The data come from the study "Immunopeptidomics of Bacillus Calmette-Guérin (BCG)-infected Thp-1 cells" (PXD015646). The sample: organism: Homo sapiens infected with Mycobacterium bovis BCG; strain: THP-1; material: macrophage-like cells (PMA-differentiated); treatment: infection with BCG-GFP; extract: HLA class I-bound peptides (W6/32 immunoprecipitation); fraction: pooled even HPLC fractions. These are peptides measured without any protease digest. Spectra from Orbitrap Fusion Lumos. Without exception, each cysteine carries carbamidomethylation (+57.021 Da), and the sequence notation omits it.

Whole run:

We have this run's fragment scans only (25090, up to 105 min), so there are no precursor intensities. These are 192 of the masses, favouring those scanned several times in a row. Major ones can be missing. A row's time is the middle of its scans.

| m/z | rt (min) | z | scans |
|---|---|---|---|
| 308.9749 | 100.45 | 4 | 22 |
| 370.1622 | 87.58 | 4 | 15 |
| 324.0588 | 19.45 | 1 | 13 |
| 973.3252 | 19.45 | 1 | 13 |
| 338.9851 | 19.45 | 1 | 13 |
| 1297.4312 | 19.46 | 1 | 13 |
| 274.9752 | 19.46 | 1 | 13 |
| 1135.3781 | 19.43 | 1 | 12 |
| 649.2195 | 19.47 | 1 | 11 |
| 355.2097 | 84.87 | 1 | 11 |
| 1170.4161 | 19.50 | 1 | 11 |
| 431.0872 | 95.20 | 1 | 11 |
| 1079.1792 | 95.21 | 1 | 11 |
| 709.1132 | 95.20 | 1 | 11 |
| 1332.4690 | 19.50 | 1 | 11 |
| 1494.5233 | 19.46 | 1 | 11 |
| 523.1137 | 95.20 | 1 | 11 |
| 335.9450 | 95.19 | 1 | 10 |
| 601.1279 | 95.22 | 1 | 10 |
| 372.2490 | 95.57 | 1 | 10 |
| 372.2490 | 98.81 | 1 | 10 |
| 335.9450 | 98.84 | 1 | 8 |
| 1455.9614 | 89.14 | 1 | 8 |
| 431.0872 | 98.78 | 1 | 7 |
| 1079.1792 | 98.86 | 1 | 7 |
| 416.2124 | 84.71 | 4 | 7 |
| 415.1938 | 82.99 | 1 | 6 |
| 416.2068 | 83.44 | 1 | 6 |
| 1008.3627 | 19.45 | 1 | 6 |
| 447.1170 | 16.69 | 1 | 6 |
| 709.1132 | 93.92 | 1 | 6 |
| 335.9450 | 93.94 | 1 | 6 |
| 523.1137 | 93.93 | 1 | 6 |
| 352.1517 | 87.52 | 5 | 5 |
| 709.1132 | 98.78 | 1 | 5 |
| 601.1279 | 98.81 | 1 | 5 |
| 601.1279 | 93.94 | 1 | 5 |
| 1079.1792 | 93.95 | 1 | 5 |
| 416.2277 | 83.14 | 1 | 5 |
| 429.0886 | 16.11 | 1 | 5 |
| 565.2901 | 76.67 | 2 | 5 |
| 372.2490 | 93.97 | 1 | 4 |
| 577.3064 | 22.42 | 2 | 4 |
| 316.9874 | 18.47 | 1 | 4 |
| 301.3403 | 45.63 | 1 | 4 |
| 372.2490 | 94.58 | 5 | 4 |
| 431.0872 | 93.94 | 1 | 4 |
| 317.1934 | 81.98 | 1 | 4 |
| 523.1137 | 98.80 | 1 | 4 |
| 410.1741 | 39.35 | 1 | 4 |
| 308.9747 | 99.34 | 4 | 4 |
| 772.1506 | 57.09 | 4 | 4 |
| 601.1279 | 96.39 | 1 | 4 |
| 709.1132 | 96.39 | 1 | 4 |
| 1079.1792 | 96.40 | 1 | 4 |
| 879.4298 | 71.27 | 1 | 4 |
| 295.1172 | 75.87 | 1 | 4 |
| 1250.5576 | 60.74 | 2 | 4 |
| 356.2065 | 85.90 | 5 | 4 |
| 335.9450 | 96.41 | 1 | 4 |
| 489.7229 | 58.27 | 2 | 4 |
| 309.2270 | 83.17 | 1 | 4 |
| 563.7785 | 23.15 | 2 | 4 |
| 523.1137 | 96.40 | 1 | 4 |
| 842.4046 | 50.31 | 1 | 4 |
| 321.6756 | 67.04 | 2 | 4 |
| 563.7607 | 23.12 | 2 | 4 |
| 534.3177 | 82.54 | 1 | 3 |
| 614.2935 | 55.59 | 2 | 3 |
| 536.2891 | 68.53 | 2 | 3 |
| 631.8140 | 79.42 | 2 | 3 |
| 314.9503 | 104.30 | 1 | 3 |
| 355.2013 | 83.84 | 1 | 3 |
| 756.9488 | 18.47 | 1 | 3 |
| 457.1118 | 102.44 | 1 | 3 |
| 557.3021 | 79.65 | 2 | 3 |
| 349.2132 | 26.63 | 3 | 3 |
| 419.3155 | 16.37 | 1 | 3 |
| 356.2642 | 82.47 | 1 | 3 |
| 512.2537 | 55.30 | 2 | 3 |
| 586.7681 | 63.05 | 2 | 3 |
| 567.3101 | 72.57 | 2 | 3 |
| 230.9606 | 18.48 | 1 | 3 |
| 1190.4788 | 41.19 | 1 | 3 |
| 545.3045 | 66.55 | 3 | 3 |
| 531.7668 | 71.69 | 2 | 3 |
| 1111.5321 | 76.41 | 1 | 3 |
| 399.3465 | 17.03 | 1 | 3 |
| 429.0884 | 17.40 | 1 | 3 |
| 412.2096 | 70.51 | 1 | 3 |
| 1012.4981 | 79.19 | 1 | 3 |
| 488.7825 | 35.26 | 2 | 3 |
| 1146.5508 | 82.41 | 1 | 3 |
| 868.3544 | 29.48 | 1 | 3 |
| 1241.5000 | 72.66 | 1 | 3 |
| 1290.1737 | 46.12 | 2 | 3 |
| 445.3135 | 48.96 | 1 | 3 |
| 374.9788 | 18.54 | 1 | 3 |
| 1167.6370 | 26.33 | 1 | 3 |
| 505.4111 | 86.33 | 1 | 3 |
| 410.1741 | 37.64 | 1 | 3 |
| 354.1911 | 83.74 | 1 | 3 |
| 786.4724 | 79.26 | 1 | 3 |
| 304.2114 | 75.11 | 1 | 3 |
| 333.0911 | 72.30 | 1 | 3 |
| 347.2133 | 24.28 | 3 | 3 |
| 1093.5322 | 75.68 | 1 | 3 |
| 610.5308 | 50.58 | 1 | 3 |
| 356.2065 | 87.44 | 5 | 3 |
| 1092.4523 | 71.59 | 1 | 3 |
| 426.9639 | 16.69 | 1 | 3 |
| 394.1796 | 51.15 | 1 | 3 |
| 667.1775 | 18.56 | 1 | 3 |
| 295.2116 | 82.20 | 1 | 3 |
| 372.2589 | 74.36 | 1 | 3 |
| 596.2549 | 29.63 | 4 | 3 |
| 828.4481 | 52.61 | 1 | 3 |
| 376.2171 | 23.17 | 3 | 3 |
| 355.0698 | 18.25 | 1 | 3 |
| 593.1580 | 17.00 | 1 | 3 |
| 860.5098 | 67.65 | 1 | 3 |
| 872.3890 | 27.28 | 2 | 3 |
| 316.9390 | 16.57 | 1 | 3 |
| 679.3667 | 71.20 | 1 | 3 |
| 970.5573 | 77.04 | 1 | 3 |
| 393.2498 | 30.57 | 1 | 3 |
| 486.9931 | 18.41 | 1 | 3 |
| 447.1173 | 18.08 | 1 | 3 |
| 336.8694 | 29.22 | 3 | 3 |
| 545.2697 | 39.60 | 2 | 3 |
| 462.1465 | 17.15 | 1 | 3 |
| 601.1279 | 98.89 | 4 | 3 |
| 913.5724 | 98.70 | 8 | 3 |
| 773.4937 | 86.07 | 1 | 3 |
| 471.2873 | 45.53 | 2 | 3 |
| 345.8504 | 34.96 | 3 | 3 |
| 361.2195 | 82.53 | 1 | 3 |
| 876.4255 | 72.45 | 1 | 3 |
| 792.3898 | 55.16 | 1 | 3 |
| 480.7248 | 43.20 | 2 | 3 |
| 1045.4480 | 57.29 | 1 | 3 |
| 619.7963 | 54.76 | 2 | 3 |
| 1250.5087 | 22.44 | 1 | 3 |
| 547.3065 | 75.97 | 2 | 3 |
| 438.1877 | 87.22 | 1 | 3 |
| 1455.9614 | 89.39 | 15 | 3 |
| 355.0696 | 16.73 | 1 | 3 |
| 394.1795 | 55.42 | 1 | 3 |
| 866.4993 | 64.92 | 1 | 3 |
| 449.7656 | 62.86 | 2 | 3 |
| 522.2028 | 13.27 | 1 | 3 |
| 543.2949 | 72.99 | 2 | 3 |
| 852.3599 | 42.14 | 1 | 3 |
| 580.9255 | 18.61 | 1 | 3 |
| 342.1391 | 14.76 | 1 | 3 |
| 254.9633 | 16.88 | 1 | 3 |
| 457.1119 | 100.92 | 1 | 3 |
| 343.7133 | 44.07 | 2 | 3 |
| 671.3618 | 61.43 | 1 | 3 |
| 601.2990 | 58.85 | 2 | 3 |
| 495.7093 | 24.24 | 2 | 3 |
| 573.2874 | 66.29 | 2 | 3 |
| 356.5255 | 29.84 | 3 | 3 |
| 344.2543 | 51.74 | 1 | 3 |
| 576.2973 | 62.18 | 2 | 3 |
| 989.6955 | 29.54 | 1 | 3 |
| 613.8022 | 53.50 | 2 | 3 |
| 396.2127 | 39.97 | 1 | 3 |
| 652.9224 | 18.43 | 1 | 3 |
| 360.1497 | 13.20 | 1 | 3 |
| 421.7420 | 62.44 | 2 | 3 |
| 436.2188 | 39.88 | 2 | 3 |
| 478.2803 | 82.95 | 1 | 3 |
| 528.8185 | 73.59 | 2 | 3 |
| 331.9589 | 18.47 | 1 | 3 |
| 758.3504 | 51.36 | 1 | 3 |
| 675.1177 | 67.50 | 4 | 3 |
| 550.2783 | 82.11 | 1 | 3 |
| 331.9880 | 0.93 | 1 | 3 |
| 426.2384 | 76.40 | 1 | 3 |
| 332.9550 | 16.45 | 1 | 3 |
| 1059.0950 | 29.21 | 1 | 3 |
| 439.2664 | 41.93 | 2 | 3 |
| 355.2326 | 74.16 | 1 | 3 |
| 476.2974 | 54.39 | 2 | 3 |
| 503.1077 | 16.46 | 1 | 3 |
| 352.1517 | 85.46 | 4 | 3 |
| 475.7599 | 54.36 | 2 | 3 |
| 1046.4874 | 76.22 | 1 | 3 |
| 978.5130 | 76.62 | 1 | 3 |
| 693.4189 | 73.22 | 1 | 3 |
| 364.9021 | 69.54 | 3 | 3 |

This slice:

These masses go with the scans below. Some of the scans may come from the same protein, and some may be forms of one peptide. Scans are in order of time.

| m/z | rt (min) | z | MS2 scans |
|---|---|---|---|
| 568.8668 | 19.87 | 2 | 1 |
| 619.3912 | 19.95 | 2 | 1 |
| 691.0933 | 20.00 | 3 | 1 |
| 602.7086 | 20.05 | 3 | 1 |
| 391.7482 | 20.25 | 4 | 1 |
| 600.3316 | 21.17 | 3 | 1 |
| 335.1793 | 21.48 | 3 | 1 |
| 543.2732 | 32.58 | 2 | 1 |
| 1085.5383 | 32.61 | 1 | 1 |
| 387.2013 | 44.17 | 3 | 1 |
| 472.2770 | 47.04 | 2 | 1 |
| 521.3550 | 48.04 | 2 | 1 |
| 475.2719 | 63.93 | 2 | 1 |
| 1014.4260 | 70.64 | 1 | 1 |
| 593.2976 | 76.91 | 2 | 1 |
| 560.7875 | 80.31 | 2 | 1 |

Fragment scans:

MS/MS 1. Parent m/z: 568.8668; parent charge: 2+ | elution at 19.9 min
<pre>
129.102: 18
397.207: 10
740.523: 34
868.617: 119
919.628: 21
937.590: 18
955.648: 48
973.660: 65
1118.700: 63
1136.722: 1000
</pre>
Annotated peaks: 397.207: y3 +KSY, 937.590: y7, 740.523: b6, 868.617: b7 +K, 955.648: b8 +S, 1136.722: p
Best match: AKKRKKKSY
Probability: 99%

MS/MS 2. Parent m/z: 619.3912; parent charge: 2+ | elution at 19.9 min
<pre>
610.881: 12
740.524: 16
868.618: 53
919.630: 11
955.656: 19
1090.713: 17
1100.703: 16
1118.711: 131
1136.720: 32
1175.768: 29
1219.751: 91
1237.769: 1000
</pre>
Compared with scan 1, the neutral mass is about 101.05 Da heavier. Shared peaks include scan 1's b6, b7 and b8.
Annotated peaks: 740.524: b6, 868.618: b7 +K, 955.656: b8 +S, 1118.711: b9 +Y, 1100.703: b9-H2O, 610.881: p-NH3²⁺, 1237.769: p
Best match: AKKRKKKSYT
Probability: 90%

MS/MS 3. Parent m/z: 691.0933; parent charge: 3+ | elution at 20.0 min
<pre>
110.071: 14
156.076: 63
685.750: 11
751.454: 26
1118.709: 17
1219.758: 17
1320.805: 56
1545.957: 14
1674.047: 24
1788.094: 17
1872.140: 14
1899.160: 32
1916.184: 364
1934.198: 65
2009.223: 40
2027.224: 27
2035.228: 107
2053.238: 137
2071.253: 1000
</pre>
Annotated peaks: 156.076: y1 +H, 751.454: y6, 1118.709: b9, 1219.758: b10 +T, 1320.805: b11 +T, 1545.957: b13 +PK, 1674.047: b14 +K, 1788.094: b15 +N, 1916.184: b16 +K, 1899.160: b16-NH3, 2071.253: p, 110.071: Imm-H
Best match: AKKRKKKSYTTPKKNKH
Probability: 99%

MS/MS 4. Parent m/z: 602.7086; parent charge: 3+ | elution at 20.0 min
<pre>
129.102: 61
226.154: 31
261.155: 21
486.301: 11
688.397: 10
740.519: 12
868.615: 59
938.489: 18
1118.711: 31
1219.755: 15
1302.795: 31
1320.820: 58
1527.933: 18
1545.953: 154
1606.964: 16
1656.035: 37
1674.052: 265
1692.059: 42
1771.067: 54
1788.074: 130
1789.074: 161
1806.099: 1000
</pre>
Against scan 3, this peptide measures about 265.15 Da lighter. Recurring here: that scan's b9, b10, b11, b13 and b14. Shifted by that mass: that scan's y6 to 486.301 (y4 here).
Annotated peaks: 261.155: y2 +KN, 486.301: y4 +PK, 688.397: y6 +TT, 938.489: y8 +SY, 1606.964: y13, 740.519: b6, 868.615: b7 +K, 1118.711: b9 +SY, 1219.755: b10 +T, 1320.820: b11 +T, 1545.953: b13 +PK, 1674.052: b14 +K, 1302.795: b11-H2O, 1527.933: b13-H2O, 1656.035: b14-H2O, 1806.099: p
Best match: AKKRKKKSYTTPKKN
Probability: 99%

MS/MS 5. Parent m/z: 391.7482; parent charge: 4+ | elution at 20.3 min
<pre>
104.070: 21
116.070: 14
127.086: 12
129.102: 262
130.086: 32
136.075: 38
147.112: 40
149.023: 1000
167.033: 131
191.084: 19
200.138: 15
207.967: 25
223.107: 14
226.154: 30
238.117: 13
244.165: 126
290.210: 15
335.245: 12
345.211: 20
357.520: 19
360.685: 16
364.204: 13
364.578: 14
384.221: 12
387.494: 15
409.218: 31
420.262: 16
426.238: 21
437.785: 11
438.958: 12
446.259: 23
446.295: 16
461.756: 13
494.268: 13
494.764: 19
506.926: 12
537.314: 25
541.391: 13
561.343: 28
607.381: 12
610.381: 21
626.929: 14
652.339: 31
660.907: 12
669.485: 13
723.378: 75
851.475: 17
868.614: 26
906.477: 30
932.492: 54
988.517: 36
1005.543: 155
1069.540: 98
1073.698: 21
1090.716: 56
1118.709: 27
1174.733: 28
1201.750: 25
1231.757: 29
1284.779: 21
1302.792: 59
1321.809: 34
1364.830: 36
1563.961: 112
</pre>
Compared with scan 4, this peptide measures about 242.14 Da lighter. Recurring here: that scan's b7 and b9. Moved by the same mass: that scan's y4 to 244.165 (y2 here), y6 to 446.259 (y4 here), y13 to 1364.830 (y11 here).
Annotated peaks: 147.112: y1 +K, 244.165: y2 +P, 345.211: y3 +T, 446.259: y4 +T, 1364.830: y11, 200.138: b2 +AK, 868.614: b7, 290.210: b7³⁺, 1118.709: b9 +SY, 610.381: b10²⁺ +T, 660.907: b11²⁺ +T, 129.102: y1-H2O, 130.086: y1-NH3, 226.154: y2-H2O, 1201.750: b10-H2O, 1302.792: b11-H2O, 1090.716: a9, 387.494: p-NH3⁴⁺, 1563.961: p, 136.075: Imm-Y
Best match: AKKRKKKSYTTPK
Probability: 99%

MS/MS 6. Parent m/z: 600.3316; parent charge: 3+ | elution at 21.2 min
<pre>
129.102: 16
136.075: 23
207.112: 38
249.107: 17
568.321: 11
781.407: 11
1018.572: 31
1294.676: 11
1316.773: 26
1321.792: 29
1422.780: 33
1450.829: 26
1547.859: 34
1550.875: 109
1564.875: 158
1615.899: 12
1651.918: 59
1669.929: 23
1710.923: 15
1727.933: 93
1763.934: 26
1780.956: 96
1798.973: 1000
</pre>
Annotated peaks: 249.107: y2 +TE, 781.407: y6, 1321.792: y10, 1450.829: y11 +E, 1564.875: y12 +N, 1727.933: y13 +Y, 1018.572: b8, 1294.676: b10 +FE, 1422.780: b11 +K, 1550.875: b12 +K, 1651.918: b13 +T, 1547.859: y12-NH3, 1710.923: y13-NH3, 207.112: a2, 1798.973: p, 136.075: Imm-Y
Best match: AYNEKRKKFEKKTE
Probability: 99%

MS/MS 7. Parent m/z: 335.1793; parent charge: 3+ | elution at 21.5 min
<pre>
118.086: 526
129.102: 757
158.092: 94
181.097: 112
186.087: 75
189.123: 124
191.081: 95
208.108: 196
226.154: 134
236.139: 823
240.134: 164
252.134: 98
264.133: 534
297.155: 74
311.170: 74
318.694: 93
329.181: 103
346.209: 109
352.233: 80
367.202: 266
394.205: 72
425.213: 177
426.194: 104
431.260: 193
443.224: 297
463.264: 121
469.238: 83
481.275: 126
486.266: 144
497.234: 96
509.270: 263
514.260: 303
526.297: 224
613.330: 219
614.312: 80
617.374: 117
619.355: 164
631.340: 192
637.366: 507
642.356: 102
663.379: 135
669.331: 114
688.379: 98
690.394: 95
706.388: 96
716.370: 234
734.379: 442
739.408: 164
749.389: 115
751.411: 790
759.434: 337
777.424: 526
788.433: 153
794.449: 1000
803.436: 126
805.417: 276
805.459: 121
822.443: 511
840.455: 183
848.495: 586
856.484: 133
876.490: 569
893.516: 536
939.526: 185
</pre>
Annotated peaks: 118.086: y1 +V, 189.123: y2 +A, 431.260: y4 +KN, 631.340: y6 +AE, 759.434: y7 +K, 856.484: y8 +P, 613.330: y6-H2O, 614.312: y6-NH3, 181.097: b2-CH4SO, 509.270: b5-CH4SO, 637.366: b6-CH4SO, 751.411: b7-CH4SO, 822.443: b8-CH4SO
Best match: M[+15.9949]PKAEKNAV
Probability: 90%

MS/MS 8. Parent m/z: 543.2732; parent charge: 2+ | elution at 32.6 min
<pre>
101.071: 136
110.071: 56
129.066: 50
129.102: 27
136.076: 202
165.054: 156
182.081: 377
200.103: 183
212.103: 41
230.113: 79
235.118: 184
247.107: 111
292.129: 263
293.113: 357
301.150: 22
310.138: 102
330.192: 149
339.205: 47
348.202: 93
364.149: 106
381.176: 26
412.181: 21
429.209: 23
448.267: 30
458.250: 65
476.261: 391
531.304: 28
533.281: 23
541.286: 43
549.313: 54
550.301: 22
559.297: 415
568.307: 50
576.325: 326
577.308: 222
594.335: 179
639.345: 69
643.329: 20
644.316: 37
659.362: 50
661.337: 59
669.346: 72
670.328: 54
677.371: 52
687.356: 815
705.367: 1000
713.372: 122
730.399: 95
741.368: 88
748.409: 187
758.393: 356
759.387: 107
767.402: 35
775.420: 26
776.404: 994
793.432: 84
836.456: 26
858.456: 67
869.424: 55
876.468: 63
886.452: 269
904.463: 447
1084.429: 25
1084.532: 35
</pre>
Annotated peaks: 182.081: y1 +Y, 310.138: y2 +Q, 381.176: y3 +A, 235.118: b2 +HP, 348.202: b3 +I, 476.261: b4 +Q, 577.308: b5 +T, 705.367: b6 +Q, 776.404: b7 +A, 904.463: b8 +Q, 292.129: y2-H2O, 293.113: y2-NH3, 364.149: y3-NH3, 330.192: b3-H2O, 458.250: b4-H2O, 559.297: b5-H2O, 687.356: b6-H2O, 758.393: b7-H2O, 886.452: b8-H2O, 448.267: a4, 549.313: a5, 677.371: a6, 748.409: a7, 876.468: a8, 200.103: internal QA, 212.103: internal QT-H2O, 230.113: internal QT, 301.150: internal TQA, 429.209: internal QTQA, 568.307: internal PIQTQ, 639.345: internal PIQTQA, 101.071: Imm-Q, 110.071: Imm-H, 136.076: Imm-Y
Best match: HPIQTQAQY
Probability: 99%

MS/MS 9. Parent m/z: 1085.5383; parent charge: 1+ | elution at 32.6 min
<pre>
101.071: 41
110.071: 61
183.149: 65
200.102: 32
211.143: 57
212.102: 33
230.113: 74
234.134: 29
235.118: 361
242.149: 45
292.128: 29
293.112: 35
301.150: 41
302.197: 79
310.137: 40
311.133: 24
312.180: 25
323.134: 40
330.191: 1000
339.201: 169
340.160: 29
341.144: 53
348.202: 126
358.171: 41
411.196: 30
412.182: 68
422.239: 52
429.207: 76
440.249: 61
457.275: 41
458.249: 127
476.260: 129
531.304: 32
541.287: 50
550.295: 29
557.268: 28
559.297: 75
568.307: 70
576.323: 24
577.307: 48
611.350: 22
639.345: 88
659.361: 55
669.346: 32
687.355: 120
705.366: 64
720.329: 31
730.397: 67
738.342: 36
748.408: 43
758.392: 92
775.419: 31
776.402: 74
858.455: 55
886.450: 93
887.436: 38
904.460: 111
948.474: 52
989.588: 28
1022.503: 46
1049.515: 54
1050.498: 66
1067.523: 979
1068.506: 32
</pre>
Same neutral mass as scan 8, in a different charge state and at about the same time. The peaks in common include scan 8's b2, b3, b4, b5, b6, b7, b8 and y2.
Annotated peaks: 310.137: y2 +QY, 738.342: y6, 948.474: y8 +PI, 235.118: b2 +HP, 348.202: b3 +I, 476.260: b4 +Q, 577.307: b5 +T, 705.366: b6 +Q, 776.402: b7 +A, 904.460: b8 +Q, 292.128: y2-H2O, 720.329: y6-H2O, 458.249: b4-H2O, 559.297: b5-H2O, 687.355: b6-H2O, 758.392: b7-H2O, 886.450: b8-H2O, 887.436: b8-NH3, 748.408: a7, 1067.523: p-H2O, 1068.506: p-NH3, 183.149: internal PI-CO, 200.102: internal QA, 211.143: internal PI, 212.102: internal QT-H2O, 230.113: internal QT, 242.149: internal IQ, 301.150: internal TQA, 339.201: internal PIQ, 340.160: internal QTQ-H2O, 358.171: internal QTQ, 429.207: internal QTQA, 440.249: internal PIQT, 568.307: internal PIQTQ, 639.345: internal PIQTQA, 101.071: Imm-Q, 110.071: Imm-H
Best match: HPIQTQAQY
Probability: 99%

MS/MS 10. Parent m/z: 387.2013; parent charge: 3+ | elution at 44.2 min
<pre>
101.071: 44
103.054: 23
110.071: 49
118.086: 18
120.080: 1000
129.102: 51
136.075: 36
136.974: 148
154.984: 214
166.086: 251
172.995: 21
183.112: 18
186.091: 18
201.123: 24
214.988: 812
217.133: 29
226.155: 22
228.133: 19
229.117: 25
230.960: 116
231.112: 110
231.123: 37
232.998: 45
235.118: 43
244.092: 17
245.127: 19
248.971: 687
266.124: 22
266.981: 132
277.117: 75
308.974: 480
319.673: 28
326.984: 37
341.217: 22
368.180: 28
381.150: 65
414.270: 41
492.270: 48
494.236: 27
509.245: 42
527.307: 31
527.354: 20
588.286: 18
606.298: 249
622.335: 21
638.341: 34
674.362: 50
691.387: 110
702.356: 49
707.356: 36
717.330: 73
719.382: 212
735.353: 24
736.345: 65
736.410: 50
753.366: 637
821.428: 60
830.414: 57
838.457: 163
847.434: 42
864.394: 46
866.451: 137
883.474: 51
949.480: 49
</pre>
Annotated peaks: 166.086: y1 +F, 245.127: b2 +FP, 638.341: b5 +KHQ, 319.673: b5²⁺, 753.366: b6 +D, 866.451: b7 +L, 277.117: y2-NH3, 492.270: b4-H2O, 735.353: b6-H2O, 736.345: b6-NH3, 368.180: b6-H2O²⁺, 217.133: a2, 838.457: a7, 381.150: internal HQD, 494.236: internal HQDL, 509.245: internal KHQD, 606.298: internal PKHQD, 719.382: internal PKHQDL, 101.071: Imm-Q, 110.071: Imm-H, 120.080: Imm-F
Best match: FPKHQDLQF
Probability: 99%

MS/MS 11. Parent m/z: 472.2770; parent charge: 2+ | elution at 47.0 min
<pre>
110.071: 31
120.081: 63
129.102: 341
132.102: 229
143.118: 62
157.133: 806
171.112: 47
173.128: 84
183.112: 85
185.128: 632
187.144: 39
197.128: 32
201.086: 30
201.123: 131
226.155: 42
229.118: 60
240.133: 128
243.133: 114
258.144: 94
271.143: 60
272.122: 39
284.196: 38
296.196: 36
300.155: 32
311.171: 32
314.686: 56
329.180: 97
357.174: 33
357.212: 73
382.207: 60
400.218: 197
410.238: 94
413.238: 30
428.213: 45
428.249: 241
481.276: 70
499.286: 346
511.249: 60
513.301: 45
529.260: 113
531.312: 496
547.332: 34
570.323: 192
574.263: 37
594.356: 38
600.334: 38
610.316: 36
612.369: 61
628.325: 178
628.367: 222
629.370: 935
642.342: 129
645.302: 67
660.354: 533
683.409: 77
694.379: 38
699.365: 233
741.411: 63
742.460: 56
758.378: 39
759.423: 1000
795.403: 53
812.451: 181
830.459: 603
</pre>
Annotated peaks: 132.102: y1 +L, 531.312: y5, 660.354: y6 +E, 759.423: y7 +V, 830.459: y8 +A, 185.128: b2 +LA, 284.196: b3 +V, 413.238: b4 +E, 612.369: b6 +KA, 683.409: b7 +A, 812.451: b8 +E, 243.133: y2-H2O, 513.301: y5-H2O, 642.342: y6-H2O, 741.411: y7-H2O, 594.356: b6-H2O, 157.133: a2, 143.118: internal AV-CO, 171.112: internal AV, 201.086: internal AE, 201.123: internal VE-CO, 229.118: internal VE, 240.133: internal EK-H2O, 258.144: internal EK, 272.122: internal AAE, 300.155: internal AVE, 311.171: internal EKA-H2O, 329.180: internal EKA, 357.212: internal VEK, 400.218: internal EKAA, 428.249: internal AVEK
Best match: LAVEKAAEL
Probability: 99%

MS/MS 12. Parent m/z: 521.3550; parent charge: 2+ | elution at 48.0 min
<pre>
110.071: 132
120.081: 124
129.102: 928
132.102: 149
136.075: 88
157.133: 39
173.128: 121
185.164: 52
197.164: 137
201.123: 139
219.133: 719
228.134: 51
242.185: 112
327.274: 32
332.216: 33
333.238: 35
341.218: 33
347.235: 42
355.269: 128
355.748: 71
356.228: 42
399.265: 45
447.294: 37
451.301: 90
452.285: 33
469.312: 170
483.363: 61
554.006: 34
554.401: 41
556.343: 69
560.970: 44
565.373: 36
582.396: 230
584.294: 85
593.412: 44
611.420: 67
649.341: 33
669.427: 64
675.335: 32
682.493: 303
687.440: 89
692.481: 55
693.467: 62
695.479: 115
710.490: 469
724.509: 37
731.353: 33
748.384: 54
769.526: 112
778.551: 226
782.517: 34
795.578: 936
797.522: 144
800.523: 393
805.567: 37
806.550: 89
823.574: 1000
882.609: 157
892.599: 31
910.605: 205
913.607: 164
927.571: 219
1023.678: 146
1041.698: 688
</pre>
Annotated peaks: 132.102: y1 +L, 219.133: y2 +S, 332.216: y3 +I, 687.440: y6 +KQV, 800.523: y7 +L, 913.607: y8 +I, 242.185: b2 +KI, 355.269: b3 +L, 483.363: b4 +K, 611.420: b5 +Q, 710.490: b6 +V, 355.748: b6²⁺, 823.574: b7 +I, 910.605: b8 +S, 201.123: y2-H2O, 669.427: y6-H2O, 782.517: y7-H2O, 593.412: b5-H2O, 692.481: b6-H2O, 693.467: b6-NH3, 347.235: b6-NH3²⁺, 805.567: b7-H2O, 806.550: b7-NH3, 892.599: b8-H2O, 447.294: b8-NH3²⁺, 327.274: a3, 682.493: a6, 795.578: a7, 882.609: a8, 1041.698: p, 228.134: internal QV, 341.218: internal QVI, 356.228: internal KQV, 469.312: internal LKQV
Best match: KILKQVISL
Probability: 99%

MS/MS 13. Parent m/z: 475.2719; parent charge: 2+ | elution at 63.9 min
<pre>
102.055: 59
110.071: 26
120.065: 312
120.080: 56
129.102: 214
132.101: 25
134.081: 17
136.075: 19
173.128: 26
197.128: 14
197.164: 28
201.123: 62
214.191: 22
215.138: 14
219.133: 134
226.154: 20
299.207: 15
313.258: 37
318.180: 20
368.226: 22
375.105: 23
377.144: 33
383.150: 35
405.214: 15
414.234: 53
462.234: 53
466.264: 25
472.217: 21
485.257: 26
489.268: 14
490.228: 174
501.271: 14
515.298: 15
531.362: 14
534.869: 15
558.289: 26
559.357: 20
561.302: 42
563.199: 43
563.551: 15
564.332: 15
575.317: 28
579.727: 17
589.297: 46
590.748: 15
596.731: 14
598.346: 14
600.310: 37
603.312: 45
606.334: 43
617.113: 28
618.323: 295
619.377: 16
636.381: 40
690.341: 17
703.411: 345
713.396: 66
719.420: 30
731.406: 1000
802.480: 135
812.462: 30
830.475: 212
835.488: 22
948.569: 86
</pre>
Annotated peaks: 120.065: y1 +T, 219.133: y2 +V, 299.207: b3 +KIG, 414.234: b4 +D, 561.302: b5 +F, 618.323: b6 +G, 731.406: b7 +L, 830.475: b8 +V, 102.055: y1-H2O, 201.123: y2-H2O, 690.341: y7-H2O, 600.310: b6-H2O, 713.396: b7-H2O, 812.462: b8-H2O, 214.191: a2, 703.411: a7, 802.480: a8, 466.264: p-H2O²⁺, 318.180: internal FGL, 377.144: internal GDFG, 120.080: Imm-F
Best match: KIGDFGLVT
Probability: 99%

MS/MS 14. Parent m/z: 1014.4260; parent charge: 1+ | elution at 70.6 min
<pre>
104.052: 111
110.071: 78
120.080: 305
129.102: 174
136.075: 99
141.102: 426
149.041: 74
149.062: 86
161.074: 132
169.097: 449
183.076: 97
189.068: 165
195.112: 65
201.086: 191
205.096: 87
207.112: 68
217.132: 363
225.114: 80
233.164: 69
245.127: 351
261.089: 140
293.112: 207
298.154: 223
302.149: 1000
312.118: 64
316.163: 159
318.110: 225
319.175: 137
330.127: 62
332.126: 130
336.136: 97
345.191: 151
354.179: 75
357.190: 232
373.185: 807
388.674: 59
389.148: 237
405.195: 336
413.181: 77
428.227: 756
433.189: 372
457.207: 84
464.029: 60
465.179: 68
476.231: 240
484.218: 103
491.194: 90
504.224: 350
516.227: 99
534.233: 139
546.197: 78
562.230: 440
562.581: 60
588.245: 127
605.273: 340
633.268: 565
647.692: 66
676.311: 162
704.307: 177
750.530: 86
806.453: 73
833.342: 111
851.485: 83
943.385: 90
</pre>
Annotated peaks: 943.385: y8, 169.097: b2 +AP, 316.163: b3 +F, 373.185: b4 +G, 504.224: b5 +M, 633.268: b6 +E, 704.307: b7 +A, 833.342: b8 +E, 293.112: y2-H2O, 141.102: a2, 345.191: a4, 476.231: a5, 605.273: a6, 676.311: a7, 302.149: internal PFG, 312.118: internal EAE-H2O, 318.110: internal GME, 330.127: internal EAE, 332.126: internal MEA, 336.136: internal FGM, 389.148: internal GMEA, 433.189: internal PFGM, 465.179: internal FGME, 562.230: internal PFGME, 104.052: Imm-M, 120.080: Imm-F, 136.075: Imm-Y
Best match: APFGMEAEY
Probability: 99%

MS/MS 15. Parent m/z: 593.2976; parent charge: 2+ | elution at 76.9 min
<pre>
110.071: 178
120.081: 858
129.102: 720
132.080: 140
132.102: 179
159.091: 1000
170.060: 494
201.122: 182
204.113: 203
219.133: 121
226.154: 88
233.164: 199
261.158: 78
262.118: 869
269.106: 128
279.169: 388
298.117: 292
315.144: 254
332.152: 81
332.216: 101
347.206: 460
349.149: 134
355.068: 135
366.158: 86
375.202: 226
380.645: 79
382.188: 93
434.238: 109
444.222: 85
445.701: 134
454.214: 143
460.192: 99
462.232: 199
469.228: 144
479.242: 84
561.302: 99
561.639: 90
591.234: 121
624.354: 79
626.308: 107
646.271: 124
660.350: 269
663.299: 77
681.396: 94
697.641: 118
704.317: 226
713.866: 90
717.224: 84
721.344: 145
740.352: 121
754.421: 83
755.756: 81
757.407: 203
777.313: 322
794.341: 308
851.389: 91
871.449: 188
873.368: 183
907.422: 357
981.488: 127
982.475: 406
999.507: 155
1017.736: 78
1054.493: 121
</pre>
Annotated peaks: 132.102: y1 +L, 279.169: y2 +F, 660.350: y5 +HML, 757.407: y6 +P, 871.449: y7 +N, 999.507: y8 +Q, 315.144: b2 +WQ, 663.299: b5 +NPH, 332.152: b5²⁺, 794.341: b6 +M, 907.422: b7 +L, 454.214: b7²⁺, 1054.493: b8 +F, 261.158: y2-H2O, 982.475: y8-NH3, 298.117: b2-NH3, 646.271: b5-NH3, 777.313: b6-NH3, 445.701: b7-NH3²⁺, 269.106: internal HM, 366.158: internal PHM, 382.188: internal HML, 479.242: internal PHML, 626.308: internal PHMLF, 110.071: Imm-H, 120.081: Imm-F, 159.091: Imm-W
Best match: WQNPHMLFL
Probability: 99%

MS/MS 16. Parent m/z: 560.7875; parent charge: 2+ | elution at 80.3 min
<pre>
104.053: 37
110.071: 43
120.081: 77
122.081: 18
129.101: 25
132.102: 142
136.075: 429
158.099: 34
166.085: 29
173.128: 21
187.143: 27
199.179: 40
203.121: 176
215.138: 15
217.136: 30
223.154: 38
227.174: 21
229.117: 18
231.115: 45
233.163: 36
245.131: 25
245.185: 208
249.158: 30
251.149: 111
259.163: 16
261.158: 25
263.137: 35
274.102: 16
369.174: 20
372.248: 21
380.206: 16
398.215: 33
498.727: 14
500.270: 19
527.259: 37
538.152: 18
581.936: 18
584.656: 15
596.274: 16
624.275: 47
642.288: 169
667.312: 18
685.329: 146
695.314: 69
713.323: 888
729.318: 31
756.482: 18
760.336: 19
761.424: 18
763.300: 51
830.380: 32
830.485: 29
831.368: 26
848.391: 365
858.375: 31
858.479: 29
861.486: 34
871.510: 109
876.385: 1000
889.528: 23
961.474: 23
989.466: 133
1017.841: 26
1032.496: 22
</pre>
Annotated peaks: 132.102: y1 +L, 245.185: y2 +L, 251.149: b2 +HL, 398.215: b3 +F, 527.259: b4 +E, 642.288: b5 +D, 713.323: b6 +A, 876.385: b7 +Y, 989.466: b8 +L, 227.174: y2-H2O, 380.206: b3-H2O, 624.275: b5-H2O, 695.314: b6-H2O, 858.375: b7-H2O, 223.154: a2, 685.329: a6, 848.391: a7, 961.474: a8, 233.163: internal LF-CO, 261.158: internal LF, 110.071: Imm-H, 120.081: Imm-F, 136.075: Imm-Y
Best match: HLFEDAYLL
Probability: 99%

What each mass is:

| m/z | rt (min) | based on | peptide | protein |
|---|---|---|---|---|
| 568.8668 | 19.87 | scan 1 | AKKRKKKSY | RPS27A |
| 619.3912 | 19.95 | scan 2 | AKKRKKKSYT | RPS27A |
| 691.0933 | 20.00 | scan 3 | AKKRKKKSYTTPKKNKH | RPS27A |
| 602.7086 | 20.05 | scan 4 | AKKRKKKSYTTPKKN | RPS27A |
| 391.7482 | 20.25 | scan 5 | AKKRKKKSYTTPK | RPS27A |
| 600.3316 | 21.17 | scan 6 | AYNEKRKKFEKKTE | MSMO1 |
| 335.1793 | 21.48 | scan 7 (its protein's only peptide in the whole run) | M[+15.9949]PKAEKNAV | ITPA (rests on one peptide) |
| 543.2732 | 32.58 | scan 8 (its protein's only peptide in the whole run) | HPIQTQAQY | LARP4 (rests on one peptide) |
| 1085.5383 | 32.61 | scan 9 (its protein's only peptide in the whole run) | HPIQTQAQY | LARP4 (rests on one peptide) |
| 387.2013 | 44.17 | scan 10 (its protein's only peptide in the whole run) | FPKHQDLQF | SPOUT1 (rests on one peptide) |
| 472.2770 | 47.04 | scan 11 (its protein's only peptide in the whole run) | LAVEKAAEL | WDHD1 (rests on one peptide) |
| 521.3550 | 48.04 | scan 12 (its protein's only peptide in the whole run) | KILKQVISL | MSH6 (rests on one peptide) |
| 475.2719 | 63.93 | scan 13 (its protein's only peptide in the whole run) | KIGDFGLVT | EIF2AK2 (rests on one peptide) |
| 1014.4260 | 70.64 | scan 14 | APFGMEAEY | MSMO1 |
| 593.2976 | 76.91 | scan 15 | WQNPHMLFL | ABCF2 |
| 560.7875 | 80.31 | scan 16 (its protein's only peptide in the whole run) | HLFEDAYLL | CENPA (rests on one peptide) |

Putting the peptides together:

- Scans 1, 2, 3, 4 and 5: 5 peptides of Ubiquitin-ribosomal protein eS31 fusion protein (RPS27A, P62979, Homo sapiens). These scans cover residues 77-93 of its 156 residues.
- Scans 6 and 14: 2 peptides of Methylsterol monooxygenase 1 (MSMO1, Q15800, Homo sapiens). These scans cover residues 178-186 and 280-293 of its 293 residues.